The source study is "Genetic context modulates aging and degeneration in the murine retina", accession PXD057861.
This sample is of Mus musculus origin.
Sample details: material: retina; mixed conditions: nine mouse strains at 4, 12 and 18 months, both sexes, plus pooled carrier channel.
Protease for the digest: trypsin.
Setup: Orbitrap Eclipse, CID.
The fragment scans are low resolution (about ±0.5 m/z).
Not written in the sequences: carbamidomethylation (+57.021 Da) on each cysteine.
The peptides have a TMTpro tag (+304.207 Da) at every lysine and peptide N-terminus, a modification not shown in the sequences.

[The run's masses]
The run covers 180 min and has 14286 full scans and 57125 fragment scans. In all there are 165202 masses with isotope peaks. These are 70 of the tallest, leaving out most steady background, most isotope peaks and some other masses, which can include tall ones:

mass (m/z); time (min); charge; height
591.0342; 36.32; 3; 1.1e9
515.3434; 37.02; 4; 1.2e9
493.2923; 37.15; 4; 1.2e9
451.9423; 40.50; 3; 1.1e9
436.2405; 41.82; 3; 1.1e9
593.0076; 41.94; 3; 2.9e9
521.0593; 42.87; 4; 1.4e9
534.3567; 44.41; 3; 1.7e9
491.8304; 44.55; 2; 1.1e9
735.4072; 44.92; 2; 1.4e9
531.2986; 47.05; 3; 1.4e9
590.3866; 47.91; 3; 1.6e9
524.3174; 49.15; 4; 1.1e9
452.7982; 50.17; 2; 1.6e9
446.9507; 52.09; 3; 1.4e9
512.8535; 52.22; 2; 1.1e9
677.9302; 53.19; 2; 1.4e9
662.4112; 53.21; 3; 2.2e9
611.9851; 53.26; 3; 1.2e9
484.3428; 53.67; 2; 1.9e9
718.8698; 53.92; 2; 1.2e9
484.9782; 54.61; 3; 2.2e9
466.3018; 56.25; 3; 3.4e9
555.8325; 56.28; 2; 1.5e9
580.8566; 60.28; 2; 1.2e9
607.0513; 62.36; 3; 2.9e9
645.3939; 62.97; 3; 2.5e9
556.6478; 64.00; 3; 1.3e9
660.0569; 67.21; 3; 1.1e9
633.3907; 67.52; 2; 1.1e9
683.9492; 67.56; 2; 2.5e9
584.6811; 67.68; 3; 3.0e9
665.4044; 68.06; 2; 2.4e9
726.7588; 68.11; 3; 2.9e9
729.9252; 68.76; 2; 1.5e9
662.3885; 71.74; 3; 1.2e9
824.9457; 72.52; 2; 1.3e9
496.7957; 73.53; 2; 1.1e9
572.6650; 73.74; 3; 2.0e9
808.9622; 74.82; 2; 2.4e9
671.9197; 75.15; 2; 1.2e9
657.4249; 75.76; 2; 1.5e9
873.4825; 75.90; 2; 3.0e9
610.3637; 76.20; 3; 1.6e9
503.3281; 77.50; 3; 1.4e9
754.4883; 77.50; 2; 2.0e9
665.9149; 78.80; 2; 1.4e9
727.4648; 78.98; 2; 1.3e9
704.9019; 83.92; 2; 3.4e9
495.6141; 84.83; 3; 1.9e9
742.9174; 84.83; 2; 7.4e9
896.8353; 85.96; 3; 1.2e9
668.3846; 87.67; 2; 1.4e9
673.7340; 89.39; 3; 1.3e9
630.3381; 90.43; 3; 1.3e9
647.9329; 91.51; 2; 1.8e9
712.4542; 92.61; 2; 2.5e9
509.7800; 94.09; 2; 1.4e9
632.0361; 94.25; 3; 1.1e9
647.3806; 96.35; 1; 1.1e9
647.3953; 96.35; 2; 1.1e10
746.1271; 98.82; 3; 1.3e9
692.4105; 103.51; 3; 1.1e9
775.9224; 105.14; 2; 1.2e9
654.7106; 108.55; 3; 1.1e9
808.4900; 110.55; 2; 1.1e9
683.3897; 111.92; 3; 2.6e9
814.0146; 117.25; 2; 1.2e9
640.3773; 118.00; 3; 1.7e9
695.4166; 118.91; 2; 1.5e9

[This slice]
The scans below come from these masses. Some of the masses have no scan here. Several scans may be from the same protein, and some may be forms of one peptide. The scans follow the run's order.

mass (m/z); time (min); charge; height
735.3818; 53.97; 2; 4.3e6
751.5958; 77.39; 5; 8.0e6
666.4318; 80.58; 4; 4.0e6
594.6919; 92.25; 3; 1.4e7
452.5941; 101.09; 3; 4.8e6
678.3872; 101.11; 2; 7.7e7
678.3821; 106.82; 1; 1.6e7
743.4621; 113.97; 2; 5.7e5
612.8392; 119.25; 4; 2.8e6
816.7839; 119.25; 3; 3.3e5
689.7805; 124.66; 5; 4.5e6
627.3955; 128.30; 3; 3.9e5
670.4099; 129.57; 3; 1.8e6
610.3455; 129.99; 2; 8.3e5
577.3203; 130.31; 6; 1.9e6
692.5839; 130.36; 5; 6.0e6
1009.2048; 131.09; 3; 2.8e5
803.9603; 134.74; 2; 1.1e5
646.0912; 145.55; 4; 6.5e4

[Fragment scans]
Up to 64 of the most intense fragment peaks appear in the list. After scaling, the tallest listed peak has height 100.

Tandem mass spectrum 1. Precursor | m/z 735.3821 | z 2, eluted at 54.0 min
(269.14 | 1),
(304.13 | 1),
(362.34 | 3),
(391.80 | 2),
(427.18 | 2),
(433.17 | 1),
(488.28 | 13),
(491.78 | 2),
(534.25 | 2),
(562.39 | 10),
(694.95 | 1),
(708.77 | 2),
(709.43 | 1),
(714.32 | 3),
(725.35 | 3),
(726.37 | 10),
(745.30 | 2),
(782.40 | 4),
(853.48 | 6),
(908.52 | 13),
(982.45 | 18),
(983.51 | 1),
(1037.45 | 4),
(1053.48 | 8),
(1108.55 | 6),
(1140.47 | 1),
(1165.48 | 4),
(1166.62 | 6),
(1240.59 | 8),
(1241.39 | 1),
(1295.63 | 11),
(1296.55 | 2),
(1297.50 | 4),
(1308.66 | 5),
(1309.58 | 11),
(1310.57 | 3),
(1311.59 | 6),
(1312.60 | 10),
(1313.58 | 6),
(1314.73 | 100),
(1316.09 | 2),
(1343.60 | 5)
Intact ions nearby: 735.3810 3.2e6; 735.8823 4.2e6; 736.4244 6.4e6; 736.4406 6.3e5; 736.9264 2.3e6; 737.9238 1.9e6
Assignments: 304.13 [y2 +ER], 488.28 [y4 +AL], 745.30 [y7 +GAE], 908.52 [y8 +Y], 1037.45 [y9 +E], 1108.55 [y10 +A], 362.34 [b1 +G], 562.39 [b3 +AE], 725.35 [b4 +Y], 782.40 [b5 +G], 853.48 [b6 +A], 982.45 [b7 +E], 1053.48 [b8 +A], 1166.62 [b9 +L], 1295.63 [b10 +E], 726.37 [p-H2O^2], 983.51 [b7 13C], 1296.55 [b10 13C]
Sequences that fit:
1. GAEYGAEALER (99%)

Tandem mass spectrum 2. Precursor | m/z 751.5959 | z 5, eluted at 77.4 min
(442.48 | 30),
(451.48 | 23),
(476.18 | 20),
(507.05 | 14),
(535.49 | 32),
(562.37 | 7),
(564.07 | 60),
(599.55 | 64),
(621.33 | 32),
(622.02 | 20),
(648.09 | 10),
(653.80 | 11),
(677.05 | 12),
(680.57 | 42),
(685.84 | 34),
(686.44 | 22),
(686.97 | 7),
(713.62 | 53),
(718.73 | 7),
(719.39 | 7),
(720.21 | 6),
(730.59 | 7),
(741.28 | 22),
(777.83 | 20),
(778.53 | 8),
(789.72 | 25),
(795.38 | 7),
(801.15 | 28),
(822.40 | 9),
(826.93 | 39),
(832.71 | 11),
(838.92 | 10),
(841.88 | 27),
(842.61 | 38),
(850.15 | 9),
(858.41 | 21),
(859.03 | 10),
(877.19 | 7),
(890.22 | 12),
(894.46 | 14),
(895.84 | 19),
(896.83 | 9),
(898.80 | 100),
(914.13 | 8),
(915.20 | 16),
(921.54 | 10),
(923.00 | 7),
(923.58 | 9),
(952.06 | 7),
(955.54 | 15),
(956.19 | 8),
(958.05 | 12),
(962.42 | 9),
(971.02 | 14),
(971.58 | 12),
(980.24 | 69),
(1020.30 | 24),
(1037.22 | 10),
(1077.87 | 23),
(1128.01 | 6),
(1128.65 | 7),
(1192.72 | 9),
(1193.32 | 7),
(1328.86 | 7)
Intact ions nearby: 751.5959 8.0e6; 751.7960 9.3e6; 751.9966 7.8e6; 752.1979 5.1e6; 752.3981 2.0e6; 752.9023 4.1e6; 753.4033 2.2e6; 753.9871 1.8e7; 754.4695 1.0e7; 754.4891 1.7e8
Assignments: 451.48 [y1 +K], 442.48 [y2^2 +K], 507.05 [y3^2 +E], 535.49 [y4^2 +G], 564.07 [y5^2 +G], 621.33 [y6^2 +D], 801.15 [y9^2 +TEE], 858.41 [y10^2 +D], 923.00 [y11^2 +E], 980.24 [y12^2 +N], 653.80 [y12^3], 921.54 [y16^3], 894.46 [b5], 713.62 [b7^2 +VK], 777.83 [b8^2 +E], 841.88 [b9^2 +Q], 898.80 [b10^2 +I], 955.54 [b11^2 +N], 1020.30 [b12^2 +E], 1077.87 [b13^2 +D], 1128.01 [b14^2 +T], 1192.72 [b15^2 +E], 914.13 [y11-H2O^2]
Sequences that fit:
1. MEAEEVKEQINEDTEEDGGEKK (99%)

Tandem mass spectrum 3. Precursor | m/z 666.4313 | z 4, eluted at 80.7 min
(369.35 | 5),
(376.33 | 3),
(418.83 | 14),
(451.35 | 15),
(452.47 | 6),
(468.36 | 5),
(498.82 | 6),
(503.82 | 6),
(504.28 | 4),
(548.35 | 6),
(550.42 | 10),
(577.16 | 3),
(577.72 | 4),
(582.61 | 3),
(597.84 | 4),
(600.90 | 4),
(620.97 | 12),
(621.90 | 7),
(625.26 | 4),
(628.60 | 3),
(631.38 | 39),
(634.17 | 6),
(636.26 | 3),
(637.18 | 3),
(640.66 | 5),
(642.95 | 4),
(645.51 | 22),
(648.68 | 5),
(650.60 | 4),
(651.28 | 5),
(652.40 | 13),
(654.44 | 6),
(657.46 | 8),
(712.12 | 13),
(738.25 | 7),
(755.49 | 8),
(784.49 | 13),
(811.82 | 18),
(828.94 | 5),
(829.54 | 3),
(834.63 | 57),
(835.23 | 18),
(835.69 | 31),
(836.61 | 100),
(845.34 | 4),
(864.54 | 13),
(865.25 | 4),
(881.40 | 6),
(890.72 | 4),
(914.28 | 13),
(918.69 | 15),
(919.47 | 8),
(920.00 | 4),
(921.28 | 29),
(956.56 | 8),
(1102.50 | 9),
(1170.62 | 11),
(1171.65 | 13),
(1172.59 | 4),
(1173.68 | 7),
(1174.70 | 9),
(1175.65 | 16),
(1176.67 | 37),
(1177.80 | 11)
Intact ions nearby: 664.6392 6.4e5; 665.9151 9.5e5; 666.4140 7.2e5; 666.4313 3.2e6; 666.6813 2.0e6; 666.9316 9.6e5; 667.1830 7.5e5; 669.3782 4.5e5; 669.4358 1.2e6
Assignments: 451.35 [y1 +K], 712.12 [y7^2], 755.49 [y8^2 +S], 828.94 [y9^2 +F], 864.54 [y10^2 +A], 914.28 [y11^2 +V], 836.61 [b2 +KV], 418.83 [b2^2], 620.97 [b6^2], 890.72 [b11^2], 918.69 [b3-NH3], 452.47 [y1 13C]
Sequences that fit:
1. KVVAFSPVTELKK (99%)

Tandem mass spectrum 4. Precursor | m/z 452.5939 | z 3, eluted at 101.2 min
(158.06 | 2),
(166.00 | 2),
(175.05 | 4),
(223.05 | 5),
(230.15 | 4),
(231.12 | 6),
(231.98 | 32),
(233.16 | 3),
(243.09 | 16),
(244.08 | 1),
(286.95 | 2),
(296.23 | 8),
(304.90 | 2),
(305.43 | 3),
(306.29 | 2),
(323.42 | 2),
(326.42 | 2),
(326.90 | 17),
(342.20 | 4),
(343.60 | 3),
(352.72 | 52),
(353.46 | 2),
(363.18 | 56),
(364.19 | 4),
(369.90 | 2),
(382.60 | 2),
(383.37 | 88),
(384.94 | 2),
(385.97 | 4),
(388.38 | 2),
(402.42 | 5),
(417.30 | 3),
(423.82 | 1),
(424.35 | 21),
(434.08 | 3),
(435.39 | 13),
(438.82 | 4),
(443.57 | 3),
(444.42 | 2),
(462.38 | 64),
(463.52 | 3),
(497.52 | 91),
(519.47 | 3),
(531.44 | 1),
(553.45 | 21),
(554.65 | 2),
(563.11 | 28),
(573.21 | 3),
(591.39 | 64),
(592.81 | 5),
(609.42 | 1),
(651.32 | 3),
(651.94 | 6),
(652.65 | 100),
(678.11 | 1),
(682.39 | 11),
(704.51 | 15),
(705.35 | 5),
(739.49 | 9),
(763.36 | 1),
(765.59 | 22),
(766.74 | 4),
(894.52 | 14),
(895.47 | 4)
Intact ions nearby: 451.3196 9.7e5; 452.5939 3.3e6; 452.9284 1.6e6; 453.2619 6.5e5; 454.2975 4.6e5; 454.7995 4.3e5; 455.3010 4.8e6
Assignments: 363.18 [y3 +MGR], 462.38 [y4 +V], 231.98 [y4^2], 296.23 [y5^2 +E], 704.51 [y6 +L], 352.72 [y6^2], 402.42 [y7^2 +V], 553.45 [b2 +TF], 652.65 [b3 +V], 326.90 [b3^2], 765.59 [b4 +L], 383.37 [b4^2], 894.52 [b5 +E], 497.52 [b6^2 +V], 563.11 [b7^2 +M], 591.39 [y5 or b8^2], 364.19 [y3 13C], 463.52 [y4 13C], 705.35 [y6 13C], 766.74 [b4 13C], 895.47 [b5 13C]
Sequences that fit:
1. TFVLEVMGR (99%)

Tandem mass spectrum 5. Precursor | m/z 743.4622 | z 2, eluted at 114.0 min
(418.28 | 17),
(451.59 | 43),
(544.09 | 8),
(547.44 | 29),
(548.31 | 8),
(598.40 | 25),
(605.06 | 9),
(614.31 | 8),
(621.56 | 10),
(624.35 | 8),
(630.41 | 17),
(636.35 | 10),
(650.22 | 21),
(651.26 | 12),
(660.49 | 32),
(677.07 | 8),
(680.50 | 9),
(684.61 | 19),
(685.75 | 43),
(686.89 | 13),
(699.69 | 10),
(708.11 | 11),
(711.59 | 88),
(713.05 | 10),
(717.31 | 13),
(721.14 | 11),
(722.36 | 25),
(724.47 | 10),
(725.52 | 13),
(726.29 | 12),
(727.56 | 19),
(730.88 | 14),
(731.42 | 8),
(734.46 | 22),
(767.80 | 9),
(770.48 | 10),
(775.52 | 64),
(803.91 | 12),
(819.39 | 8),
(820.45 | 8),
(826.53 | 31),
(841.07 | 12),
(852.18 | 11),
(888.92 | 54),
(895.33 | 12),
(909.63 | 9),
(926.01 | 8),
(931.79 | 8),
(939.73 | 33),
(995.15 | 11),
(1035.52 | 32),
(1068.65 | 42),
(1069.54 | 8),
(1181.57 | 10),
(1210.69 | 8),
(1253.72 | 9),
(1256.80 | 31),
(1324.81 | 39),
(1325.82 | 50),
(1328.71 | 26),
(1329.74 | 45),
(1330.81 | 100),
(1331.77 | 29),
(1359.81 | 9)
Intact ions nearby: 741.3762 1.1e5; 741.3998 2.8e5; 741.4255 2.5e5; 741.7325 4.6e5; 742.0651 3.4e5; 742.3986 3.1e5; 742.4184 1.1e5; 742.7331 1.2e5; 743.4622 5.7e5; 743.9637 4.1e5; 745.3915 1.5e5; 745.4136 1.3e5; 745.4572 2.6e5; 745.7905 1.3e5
Assignments: 451.59 [y1 +K], 598.40 [y2 +F], 711.59 [y3 +L], 826.53 [y4 +D], 939.73 [y5 +I], 1068.65 [y6 +E], 418.28 [b1 +L], 547.44 [b2 +E], 660.49 [b3 +I], 775.52 [b4 +D], 1035.52 [b6 +LF], 734.46 [p-H2O^2], 548.31 [b2 13C], 1069.54 [y6 13C]
Sequences that fit:
1. LEIDLFK (99%)

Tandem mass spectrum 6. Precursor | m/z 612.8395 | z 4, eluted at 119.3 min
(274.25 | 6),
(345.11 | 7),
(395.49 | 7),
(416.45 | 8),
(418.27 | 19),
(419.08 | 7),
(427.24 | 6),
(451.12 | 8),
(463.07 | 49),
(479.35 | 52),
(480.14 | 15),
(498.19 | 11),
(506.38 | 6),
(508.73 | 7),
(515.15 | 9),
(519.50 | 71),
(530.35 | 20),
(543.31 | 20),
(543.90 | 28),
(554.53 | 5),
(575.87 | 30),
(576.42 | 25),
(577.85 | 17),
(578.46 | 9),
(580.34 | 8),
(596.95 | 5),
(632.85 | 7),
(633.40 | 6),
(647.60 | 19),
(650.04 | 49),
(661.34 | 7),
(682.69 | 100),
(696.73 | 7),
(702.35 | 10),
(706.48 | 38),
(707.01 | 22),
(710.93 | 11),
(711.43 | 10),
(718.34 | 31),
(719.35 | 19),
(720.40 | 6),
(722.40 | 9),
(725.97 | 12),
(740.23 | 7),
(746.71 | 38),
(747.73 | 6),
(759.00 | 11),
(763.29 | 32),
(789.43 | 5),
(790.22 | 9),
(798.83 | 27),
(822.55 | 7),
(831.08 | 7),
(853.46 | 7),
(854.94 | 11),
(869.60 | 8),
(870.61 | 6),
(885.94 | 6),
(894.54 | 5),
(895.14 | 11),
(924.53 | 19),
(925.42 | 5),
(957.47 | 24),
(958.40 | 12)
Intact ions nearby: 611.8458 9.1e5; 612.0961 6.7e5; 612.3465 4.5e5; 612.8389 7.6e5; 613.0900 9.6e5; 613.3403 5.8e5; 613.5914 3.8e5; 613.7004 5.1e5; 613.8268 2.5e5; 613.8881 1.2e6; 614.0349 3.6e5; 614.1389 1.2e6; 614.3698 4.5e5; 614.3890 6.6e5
Assignments: 274.25 [y2 +VR], 345.11 [y3 +A], 416.45 [y4 +A], 530.35 [y5 +N], 661.34 [y6 +M], 718.34 [y7 +G], 789.43 [y8 +A], 957.47 [y10 +PA], 479.35 [y10^2], 515.15 [y11^2 +A], 543.31 [y12^2 +G], 650.04 [y14^2 +NV], 706.48 [y15^2 +L], 763.29 [y16^2 +I], 798.83 [y17^2 +A], 854.94 [y18^2 +L], 506.38 [b2 +SN], 740.23 [b4 +FS], 853.46 [b5 +L], 924.53 [b6 +A], 519.50 [b7^2 +I], 682.69 [b10^2 +LNV], 710.93 [b11^2 +G], 746.71 [b12^2 +A], 894.54 [b16^2], 722.40 [b4-H2O], 925.42 [b6 13C], 958.40 [y10 13C]
Sequences that fit:
1. SNFSLAILNVGAPAAGMNAAVR (99%)

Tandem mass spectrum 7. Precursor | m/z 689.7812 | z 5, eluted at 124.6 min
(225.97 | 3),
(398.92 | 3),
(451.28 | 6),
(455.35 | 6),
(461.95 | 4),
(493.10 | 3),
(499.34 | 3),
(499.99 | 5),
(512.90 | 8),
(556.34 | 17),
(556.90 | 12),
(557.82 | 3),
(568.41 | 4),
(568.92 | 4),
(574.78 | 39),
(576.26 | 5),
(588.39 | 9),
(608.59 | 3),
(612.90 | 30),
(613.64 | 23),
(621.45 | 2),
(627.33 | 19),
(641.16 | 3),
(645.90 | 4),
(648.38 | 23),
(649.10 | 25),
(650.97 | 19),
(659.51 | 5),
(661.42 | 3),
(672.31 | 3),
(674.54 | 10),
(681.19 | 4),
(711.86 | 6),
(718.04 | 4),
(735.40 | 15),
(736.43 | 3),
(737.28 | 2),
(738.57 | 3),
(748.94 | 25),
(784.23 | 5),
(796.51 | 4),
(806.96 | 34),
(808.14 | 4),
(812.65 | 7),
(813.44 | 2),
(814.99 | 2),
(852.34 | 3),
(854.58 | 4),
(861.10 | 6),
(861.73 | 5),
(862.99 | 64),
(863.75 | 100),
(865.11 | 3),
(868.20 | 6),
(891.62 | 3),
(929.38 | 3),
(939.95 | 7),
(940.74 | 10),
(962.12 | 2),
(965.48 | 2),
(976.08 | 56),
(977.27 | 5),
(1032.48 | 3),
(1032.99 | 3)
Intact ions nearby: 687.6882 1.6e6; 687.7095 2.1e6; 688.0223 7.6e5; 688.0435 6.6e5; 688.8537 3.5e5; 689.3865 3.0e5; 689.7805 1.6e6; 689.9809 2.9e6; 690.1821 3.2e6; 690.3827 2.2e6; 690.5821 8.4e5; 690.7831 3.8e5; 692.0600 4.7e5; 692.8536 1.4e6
Assignments: 451.28 [y1 +K], 588.39 [y2 +H], 659.51 [y3 +A], 796.51 [y4 +H], 512.90 [y6^2 +DL], 556.34 [y7^2 +S], 612.90 [y8^2 +L], 648.38 [y9^2 +A], 861.10 [y14^2], 574.78 [y14^3], 661.42 [b4], 862.99 [b15^2]
Sequences that fit:
1. VADALASAAGHLDDLPGALSALSDLHAHK (99%)

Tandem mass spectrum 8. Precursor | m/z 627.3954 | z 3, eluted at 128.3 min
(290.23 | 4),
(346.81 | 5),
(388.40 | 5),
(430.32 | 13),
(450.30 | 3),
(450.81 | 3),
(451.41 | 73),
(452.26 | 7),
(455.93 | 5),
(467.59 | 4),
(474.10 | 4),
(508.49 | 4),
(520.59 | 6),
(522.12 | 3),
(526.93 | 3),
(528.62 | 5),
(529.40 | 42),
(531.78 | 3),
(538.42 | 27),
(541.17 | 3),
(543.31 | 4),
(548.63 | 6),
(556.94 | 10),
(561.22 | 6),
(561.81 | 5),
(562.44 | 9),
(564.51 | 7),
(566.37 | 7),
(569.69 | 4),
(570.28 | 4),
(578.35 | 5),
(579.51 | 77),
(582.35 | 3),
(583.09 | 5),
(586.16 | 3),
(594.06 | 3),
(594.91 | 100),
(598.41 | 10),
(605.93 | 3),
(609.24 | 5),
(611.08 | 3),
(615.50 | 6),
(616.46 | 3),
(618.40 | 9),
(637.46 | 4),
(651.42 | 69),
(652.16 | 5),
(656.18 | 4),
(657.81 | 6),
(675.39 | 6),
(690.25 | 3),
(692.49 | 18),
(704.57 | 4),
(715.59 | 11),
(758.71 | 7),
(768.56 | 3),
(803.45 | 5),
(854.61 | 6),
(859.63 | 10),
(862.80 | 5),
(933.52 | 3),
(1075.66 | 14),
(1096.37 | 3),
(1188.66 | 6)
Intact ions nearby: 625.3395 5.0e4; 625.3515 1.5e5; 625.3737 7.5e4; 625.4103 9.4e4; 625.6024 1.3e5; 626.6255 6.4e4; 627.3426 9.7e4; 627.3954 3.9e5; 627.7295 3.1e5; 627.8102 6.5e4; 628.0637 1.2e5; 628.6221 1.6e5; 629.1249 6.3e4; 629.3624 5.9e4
Assignments: 451.41 [y1 +K], 579.51 [y2 +Q], 692.49 [y3 +L], 346.81 [y3^2], 618.40 [y8^2], 758.71 [b4], 859.63 [b5 +T], 430.32 [b5^2], 1075.66 [b7 +SE], 538.42 [b7^2], 594.91 [b8^2 +L], 651.42 [b9^2 +L], 715.59 [b10^2 +Q], 529.40 [b7-H2O^2], 452.26 [y1 13C]
Sequences that fit:
1. ILNLTSELLQK (99%)

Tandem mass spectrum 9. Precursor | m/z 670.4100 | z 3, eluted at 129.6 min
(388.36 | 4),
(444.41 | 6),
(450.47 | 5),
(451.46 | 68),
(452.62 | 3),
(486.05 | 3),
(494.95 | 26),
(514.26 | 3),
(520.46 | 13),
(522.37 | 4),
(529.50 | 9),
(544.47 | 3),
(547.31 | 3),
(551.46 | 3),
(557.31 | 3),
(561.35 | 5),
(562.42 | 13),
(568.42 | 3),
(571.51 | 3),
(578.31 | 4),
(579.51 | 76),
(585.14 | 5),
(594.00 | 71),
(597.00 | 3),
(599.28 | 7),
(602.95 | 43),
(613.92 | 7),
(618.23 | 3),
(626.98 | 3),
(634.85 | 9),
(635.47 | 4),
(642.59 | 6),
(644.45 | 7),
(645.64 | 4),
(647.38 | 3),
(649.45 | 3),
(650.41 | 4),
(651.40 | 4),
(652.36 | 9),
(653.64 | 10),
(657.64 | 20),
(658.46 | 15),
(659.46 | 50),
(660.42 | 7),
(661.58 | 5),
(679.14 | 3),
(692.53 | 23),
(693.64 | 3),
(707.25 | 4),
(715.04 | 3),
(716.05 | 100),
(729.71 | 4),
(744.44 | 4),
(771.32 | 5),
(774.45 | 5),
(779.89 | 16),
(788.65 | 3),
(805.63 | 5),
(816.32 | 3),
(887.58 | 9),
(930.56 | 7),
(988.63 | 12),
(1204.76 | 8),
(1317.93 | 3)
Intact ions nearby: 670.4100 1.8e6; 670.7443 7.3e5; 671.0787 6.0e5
Relative to scan 8, the neutral mass is about 129.04 Da heavier. Recurring here: that scan's y1, y2 and y3. Shifted by that mass, divided by the ion's charge: scan 8's b4 to 887.58 (b5 here), b5 to 988.63 (b6 here), b5^2 to 494.95 (b6^2 here), b7 to 1204.76 (b8 here), b7^2 to 602.95 (b8^2 here).
Assignments: 451.46 [y1 +K], 579.51 [y2 +Q], 692.53 [y3 +L], 805.63 [y4 +L], 547.31 [b2 +EI], 774.45 [b4 +LN], 887.58 [b5 +L], 988.63 [b6 +T], 494.95 [b6^2], 1204.76 [b8 +SE], 602.95 [b8^2], 1317.93 [b9 +L], 659.46 [b9^2], 716.05 [b10^2 +L], 594.00 [b8-H2O^2], 529.50 [b7-H2O^2 or b2-H2O], 779.89 [b11^2 or y11-H2O^2], 452.62 [y1 13C], 693.64 [y3 13C]
Sequences that fit:
1. EILNLTSELLQK (99%)

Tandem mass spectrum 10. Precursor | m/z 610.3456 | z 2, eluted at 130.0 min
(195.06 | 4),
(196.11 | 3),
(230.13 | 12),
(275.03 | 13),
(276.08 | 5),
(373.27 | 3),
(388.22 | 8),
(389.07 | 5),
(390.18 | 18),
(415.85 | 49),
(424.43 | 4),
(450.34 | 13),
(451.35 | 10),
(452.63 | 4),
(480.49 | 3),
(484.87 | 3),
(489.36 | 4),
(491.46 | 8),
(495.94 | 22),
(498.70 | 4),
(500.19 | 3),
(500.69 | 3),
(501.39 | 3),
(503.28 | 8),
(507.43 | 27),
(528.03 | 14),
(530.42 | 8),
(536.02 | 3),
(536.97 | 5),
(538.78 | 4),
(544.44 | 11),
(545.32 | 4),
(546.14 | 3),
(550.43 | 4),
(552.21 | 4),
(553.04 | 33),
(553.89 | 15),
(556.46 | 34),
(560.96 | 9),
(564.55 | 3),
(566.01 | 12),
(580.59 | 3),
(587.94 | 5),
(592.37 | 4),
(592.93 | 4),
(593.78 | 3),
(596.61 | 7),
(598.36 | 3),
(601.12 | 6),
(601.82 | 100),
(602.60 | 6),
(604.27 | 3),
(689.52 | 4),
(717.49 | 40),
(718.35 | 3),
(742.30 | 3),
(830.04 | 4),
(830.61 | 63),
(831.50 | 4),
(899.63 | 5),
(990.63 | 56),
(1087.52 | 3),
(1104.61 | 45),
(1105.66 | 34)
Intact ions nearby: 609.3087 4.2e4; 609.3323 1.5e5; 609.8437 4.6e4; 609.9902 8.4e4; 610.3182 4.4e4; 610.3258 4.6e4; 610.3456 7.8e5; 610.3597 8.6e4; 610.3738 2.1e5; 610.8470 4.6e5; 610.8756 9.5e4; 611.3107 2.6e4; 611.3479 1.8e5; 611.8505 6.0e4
Assignments: 230.13 [y2 +NP], 390.18 [y3 +C], 503.28 [y4 +L], 491.46 [b1 +W], 604.27 [b2 +L], 717.49 [b3 +L], 830.61 [b4 +L], 990.63 [b5 +C], 1104.61 [b6 +N], 598.36 [y5-H2O], 689.52 [a3], 601.82 [p-H2O^2], 718.35 [b3 13C], 831.50 [b4 13C], 1105.66 [b6 13C]
Sequences that fit:
1. WLLLCNP (99%)

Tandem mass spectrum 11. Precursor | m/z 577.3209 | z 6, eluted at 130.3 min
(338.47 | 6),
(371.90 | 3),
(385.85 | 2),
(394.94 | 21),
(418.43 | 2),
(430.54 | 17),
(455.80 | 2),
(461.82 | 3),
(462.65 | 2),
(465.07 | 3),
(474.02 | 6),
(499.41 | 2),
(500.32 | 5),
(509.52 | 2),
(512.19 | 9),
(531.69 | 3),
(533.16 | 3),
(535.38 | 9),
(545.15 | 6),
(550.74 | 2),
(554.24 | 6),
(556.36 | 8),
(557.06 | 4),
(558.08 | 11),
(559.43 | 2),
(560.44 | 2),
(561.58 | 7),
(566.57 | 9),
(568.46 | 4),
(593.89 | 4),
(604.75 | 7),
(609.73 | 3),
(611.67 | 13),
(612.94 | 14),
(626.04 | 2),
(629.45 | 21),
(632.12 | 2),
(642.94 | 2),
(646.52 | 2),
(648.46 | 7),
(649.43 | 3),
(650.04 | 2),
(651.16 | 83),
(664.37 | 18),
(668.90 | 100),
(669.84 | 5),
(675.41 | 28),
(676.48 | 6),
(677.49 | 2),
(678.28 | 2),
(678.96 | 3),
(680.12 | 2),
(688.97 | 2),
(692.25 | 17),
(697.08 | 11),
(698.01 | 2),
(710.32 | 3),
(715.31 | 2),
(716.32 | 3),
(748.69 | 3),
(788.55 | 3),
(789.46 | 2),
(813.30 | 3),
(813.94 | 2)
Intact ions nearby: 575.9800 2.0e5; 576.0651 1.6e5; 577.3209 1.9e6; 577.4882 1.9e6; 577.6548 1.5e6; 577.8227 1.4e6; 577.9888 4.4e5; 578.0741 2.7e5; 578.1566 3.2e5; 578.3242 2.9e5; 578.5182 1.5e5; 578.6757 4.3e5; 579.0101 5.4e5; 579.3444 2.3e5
Assignments: 612.94 [y8^2], 418.43 [b1 +I], 675.41 [b4 +ADA], 788.55 [b5 +L], 394.94 [b5^2], 430.54 [b6^2 +A], 676.48 [b4 13C], 789.46 [b5 13C]
Sequences that fit:
1. IADALASAAGHLDDLPGALSALSDLHAHK (90%)

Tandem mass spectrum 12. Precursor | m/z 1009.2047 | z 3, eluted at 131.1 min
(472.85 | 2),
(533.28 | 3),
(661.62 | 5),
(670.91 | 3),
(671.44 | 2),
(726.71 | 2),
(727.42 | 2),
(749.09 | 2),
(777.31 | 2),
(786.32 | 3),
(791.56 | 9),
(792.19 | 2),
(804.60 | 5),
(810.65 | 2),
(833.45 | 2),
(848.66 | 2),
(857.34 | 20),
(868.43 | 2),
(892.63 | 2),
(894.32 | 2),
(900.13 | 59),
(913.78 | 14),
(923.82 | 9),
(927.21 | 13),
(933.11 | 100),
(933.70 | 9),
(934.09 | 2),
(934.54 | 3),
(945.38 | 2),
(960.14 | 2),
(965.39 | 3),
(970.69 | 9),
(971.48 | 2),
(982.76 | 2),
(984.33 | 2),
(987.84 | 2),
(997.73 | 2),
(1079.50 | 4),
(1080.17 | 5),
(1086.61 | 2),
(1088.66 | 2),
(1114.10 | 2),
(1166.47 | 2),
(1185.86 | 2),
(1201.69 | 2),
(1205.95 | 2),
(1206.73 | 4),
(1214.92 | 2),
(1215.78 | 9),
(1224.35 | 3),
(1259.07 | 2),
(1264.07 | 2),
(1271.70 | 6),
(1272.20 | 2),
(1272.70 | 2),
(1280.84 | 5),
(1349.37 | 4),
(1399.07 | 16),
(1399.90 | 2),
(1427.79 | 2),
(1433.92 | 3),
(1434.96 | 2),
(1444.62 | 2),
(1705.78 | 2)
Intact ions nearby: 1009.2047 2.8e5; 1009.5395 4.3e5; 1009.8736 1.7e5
Assignments: 868.43 [y8], 1086.61 [y10 +AF], 661.62 [b6^2], 791.56 [b8^2 +ME], 857.34 [b9^2 +M], 913.78 [b10^2 +L], 970.69 [b11^2 +N], 1224.35 [b16^2], 1280.84 [b17^2 +I], 1349.37 [b18^2 +H], 900.13 [b18^3], 1399.07 [b19^2 +V], 933.11 [b19^3], 1427.79 [y13-NH3], 933.70 [b3-H2O], 1271.70 [b17-H2O^2], 923.82 [a3], 927.21 [b19-H2O^3 or b19-NH3^3]
Sequences that fit:
1. KDVLQEMEMLNAFSTTIHVPN (99%)

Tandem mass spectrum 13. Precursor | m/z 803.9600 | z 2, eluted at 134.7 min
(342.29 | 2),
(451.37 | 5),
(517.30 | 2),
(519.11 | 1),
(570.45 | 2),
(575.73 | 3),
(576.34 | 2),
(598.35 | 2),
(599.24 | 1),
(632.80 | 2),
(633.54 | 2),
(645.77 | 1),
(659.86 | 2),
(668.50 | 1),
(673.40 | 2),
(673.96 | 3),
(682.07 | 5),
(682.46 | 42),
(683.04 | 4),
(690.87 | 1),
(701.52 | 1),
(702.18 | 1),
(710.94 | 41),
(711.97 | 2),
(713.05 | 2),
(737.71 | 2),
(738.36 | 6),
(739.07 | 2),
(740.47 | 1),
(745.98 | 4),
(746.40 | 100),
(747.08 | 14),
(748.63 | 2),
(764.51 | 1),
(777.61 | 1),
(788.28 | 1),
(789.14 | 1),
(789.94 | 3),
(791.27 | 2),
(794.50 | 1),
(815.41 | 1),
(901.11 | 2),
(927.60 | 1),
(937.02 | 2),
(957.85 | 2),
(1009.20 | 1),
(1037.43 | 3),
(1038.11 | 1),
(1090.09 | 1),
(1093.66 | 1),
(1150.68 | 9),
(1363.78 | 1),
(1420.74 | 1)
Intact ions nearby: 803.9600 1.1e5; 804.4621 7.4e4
Assignments: 1037.43 [b7], 1150.68 [b8 +L]
Sequences that fit:
1. SNFSLAILNVGAP (90%)

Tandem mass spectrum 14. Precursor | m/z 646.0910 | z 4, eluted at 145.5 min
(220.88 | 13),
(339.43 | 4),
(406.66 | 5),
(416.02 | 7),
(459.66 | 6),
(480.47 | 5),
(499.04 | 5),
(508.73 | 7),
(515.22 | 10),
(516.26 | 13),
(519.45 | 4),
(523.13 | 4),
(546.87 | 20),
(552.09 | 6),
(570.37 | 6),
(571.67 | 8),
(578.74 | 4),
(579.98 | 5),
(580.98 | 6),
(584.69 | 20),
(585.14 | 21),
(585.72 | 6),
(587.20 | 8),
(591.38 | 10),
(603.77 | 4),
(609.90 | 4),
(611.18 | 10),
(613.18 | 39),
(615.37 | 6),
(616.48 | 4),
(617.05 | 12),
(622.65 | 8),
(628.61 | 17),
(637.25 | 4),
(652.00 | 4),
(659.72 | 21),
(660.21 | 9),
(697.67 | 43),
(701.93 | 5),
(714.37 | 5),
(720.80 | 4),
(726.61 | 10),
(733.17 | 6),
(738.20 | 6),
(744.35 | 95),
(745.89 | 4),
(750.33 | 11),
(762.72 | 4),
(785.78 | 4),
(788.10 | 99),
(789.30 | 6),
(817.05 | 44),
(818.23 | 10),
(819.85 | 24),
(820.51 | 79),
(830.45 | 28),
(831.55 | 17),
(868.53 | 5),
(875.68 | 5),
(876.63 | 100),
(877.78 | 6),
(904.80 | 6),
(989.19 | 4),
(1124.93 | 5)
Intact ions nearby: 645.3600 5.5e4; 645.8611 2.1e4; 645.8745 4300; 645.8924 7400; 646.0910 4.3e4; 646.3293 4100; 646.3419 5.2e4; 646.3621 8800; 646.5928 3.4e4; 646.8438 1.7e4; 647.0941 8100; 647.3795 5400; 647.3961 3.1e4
Assignments: 220.88 [y2 +SD], 830.45 [y9], 819.85 [b14^2], 876.63 [b15^2 +L], 989.19 [b18^2 +PGA], 831.55 [y9 13C]
Sequences that fit:
1. VADALANAAGHLDDLPGALSALSD (85%)

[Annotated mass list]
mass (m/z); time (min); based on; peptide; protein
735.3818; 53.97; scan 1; GAEYGAEALER; Hba (or a close relative)
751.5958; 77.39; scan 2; MEAEEVKEQINEDTEEDGGEKK; Hmgn5
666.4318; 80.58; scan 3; KVVAFSPVTELKK; Pfkl
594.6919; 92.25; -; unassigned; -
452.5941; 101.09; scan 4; TFVLEVMGR; Pfkl (or a close relative)
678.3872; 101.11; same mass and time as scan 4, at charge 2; TFVLEVMGR; Pfkl (or a close relative)
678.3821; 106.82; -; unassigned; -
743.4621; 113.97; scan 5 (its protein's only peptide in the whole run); LEIDLFK; Vcam1 (rests on one peptide)
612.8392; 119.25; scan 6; SNFSLAILNVGAPAAGMNAAVR; Pfkl
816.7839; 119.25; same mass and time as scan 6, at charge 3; SNFSLAILNVGAPAAGMNAAVR; Pfkl
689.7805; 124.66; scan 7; VADALASAAGHLDDLPGALSALSDLHAHK; Hba (or a close relative)
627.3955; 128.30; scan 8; ILNLTSELLQK; Setd3
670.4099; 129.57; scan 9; EILNLTSELLQK; Setd3
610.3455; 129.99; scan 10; WLLLCNP; Pygb (or a close relative)
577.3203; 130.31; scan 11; IADALASAAGHLDDLPGALSALSDLHAHK; a variant or close relative of Hba
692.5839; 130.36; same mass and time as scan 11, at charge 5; IADALASAAGHLDDLPGALSALSDLHAHK; a variant or close relative of Hba
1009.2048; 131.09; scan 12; KDVLQEMEMLNAFSTTIHVPN; Nsf
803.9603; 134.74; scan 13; SNFSLAILNVGAP; Pfkl
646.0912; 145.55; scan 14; VADALANAAGHLDDLPGALSALSD; a variant or close relative of Hba

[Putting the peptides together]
- Scans 1, 7, 11 and 14: 4 peptides of Hemoglobin subunit alpha (Hba, P01942) or of its close relatives.
- Scans 3, 4, 6 and 13: 4 peptides of ATP-dependent 6-phosphofructokinase, liver type (Pfkl, P12382). These scans cover residues 202-210, 398-419 and 715-727 of its 780 residues. 1 of the peptides could also come from a close relative.
- Scans 8 and 9: 2 peptides of Actin-histidine N-methyltransferase (Setd3, Q91WC0). These scans cover residues 24-35 of its 594 residues.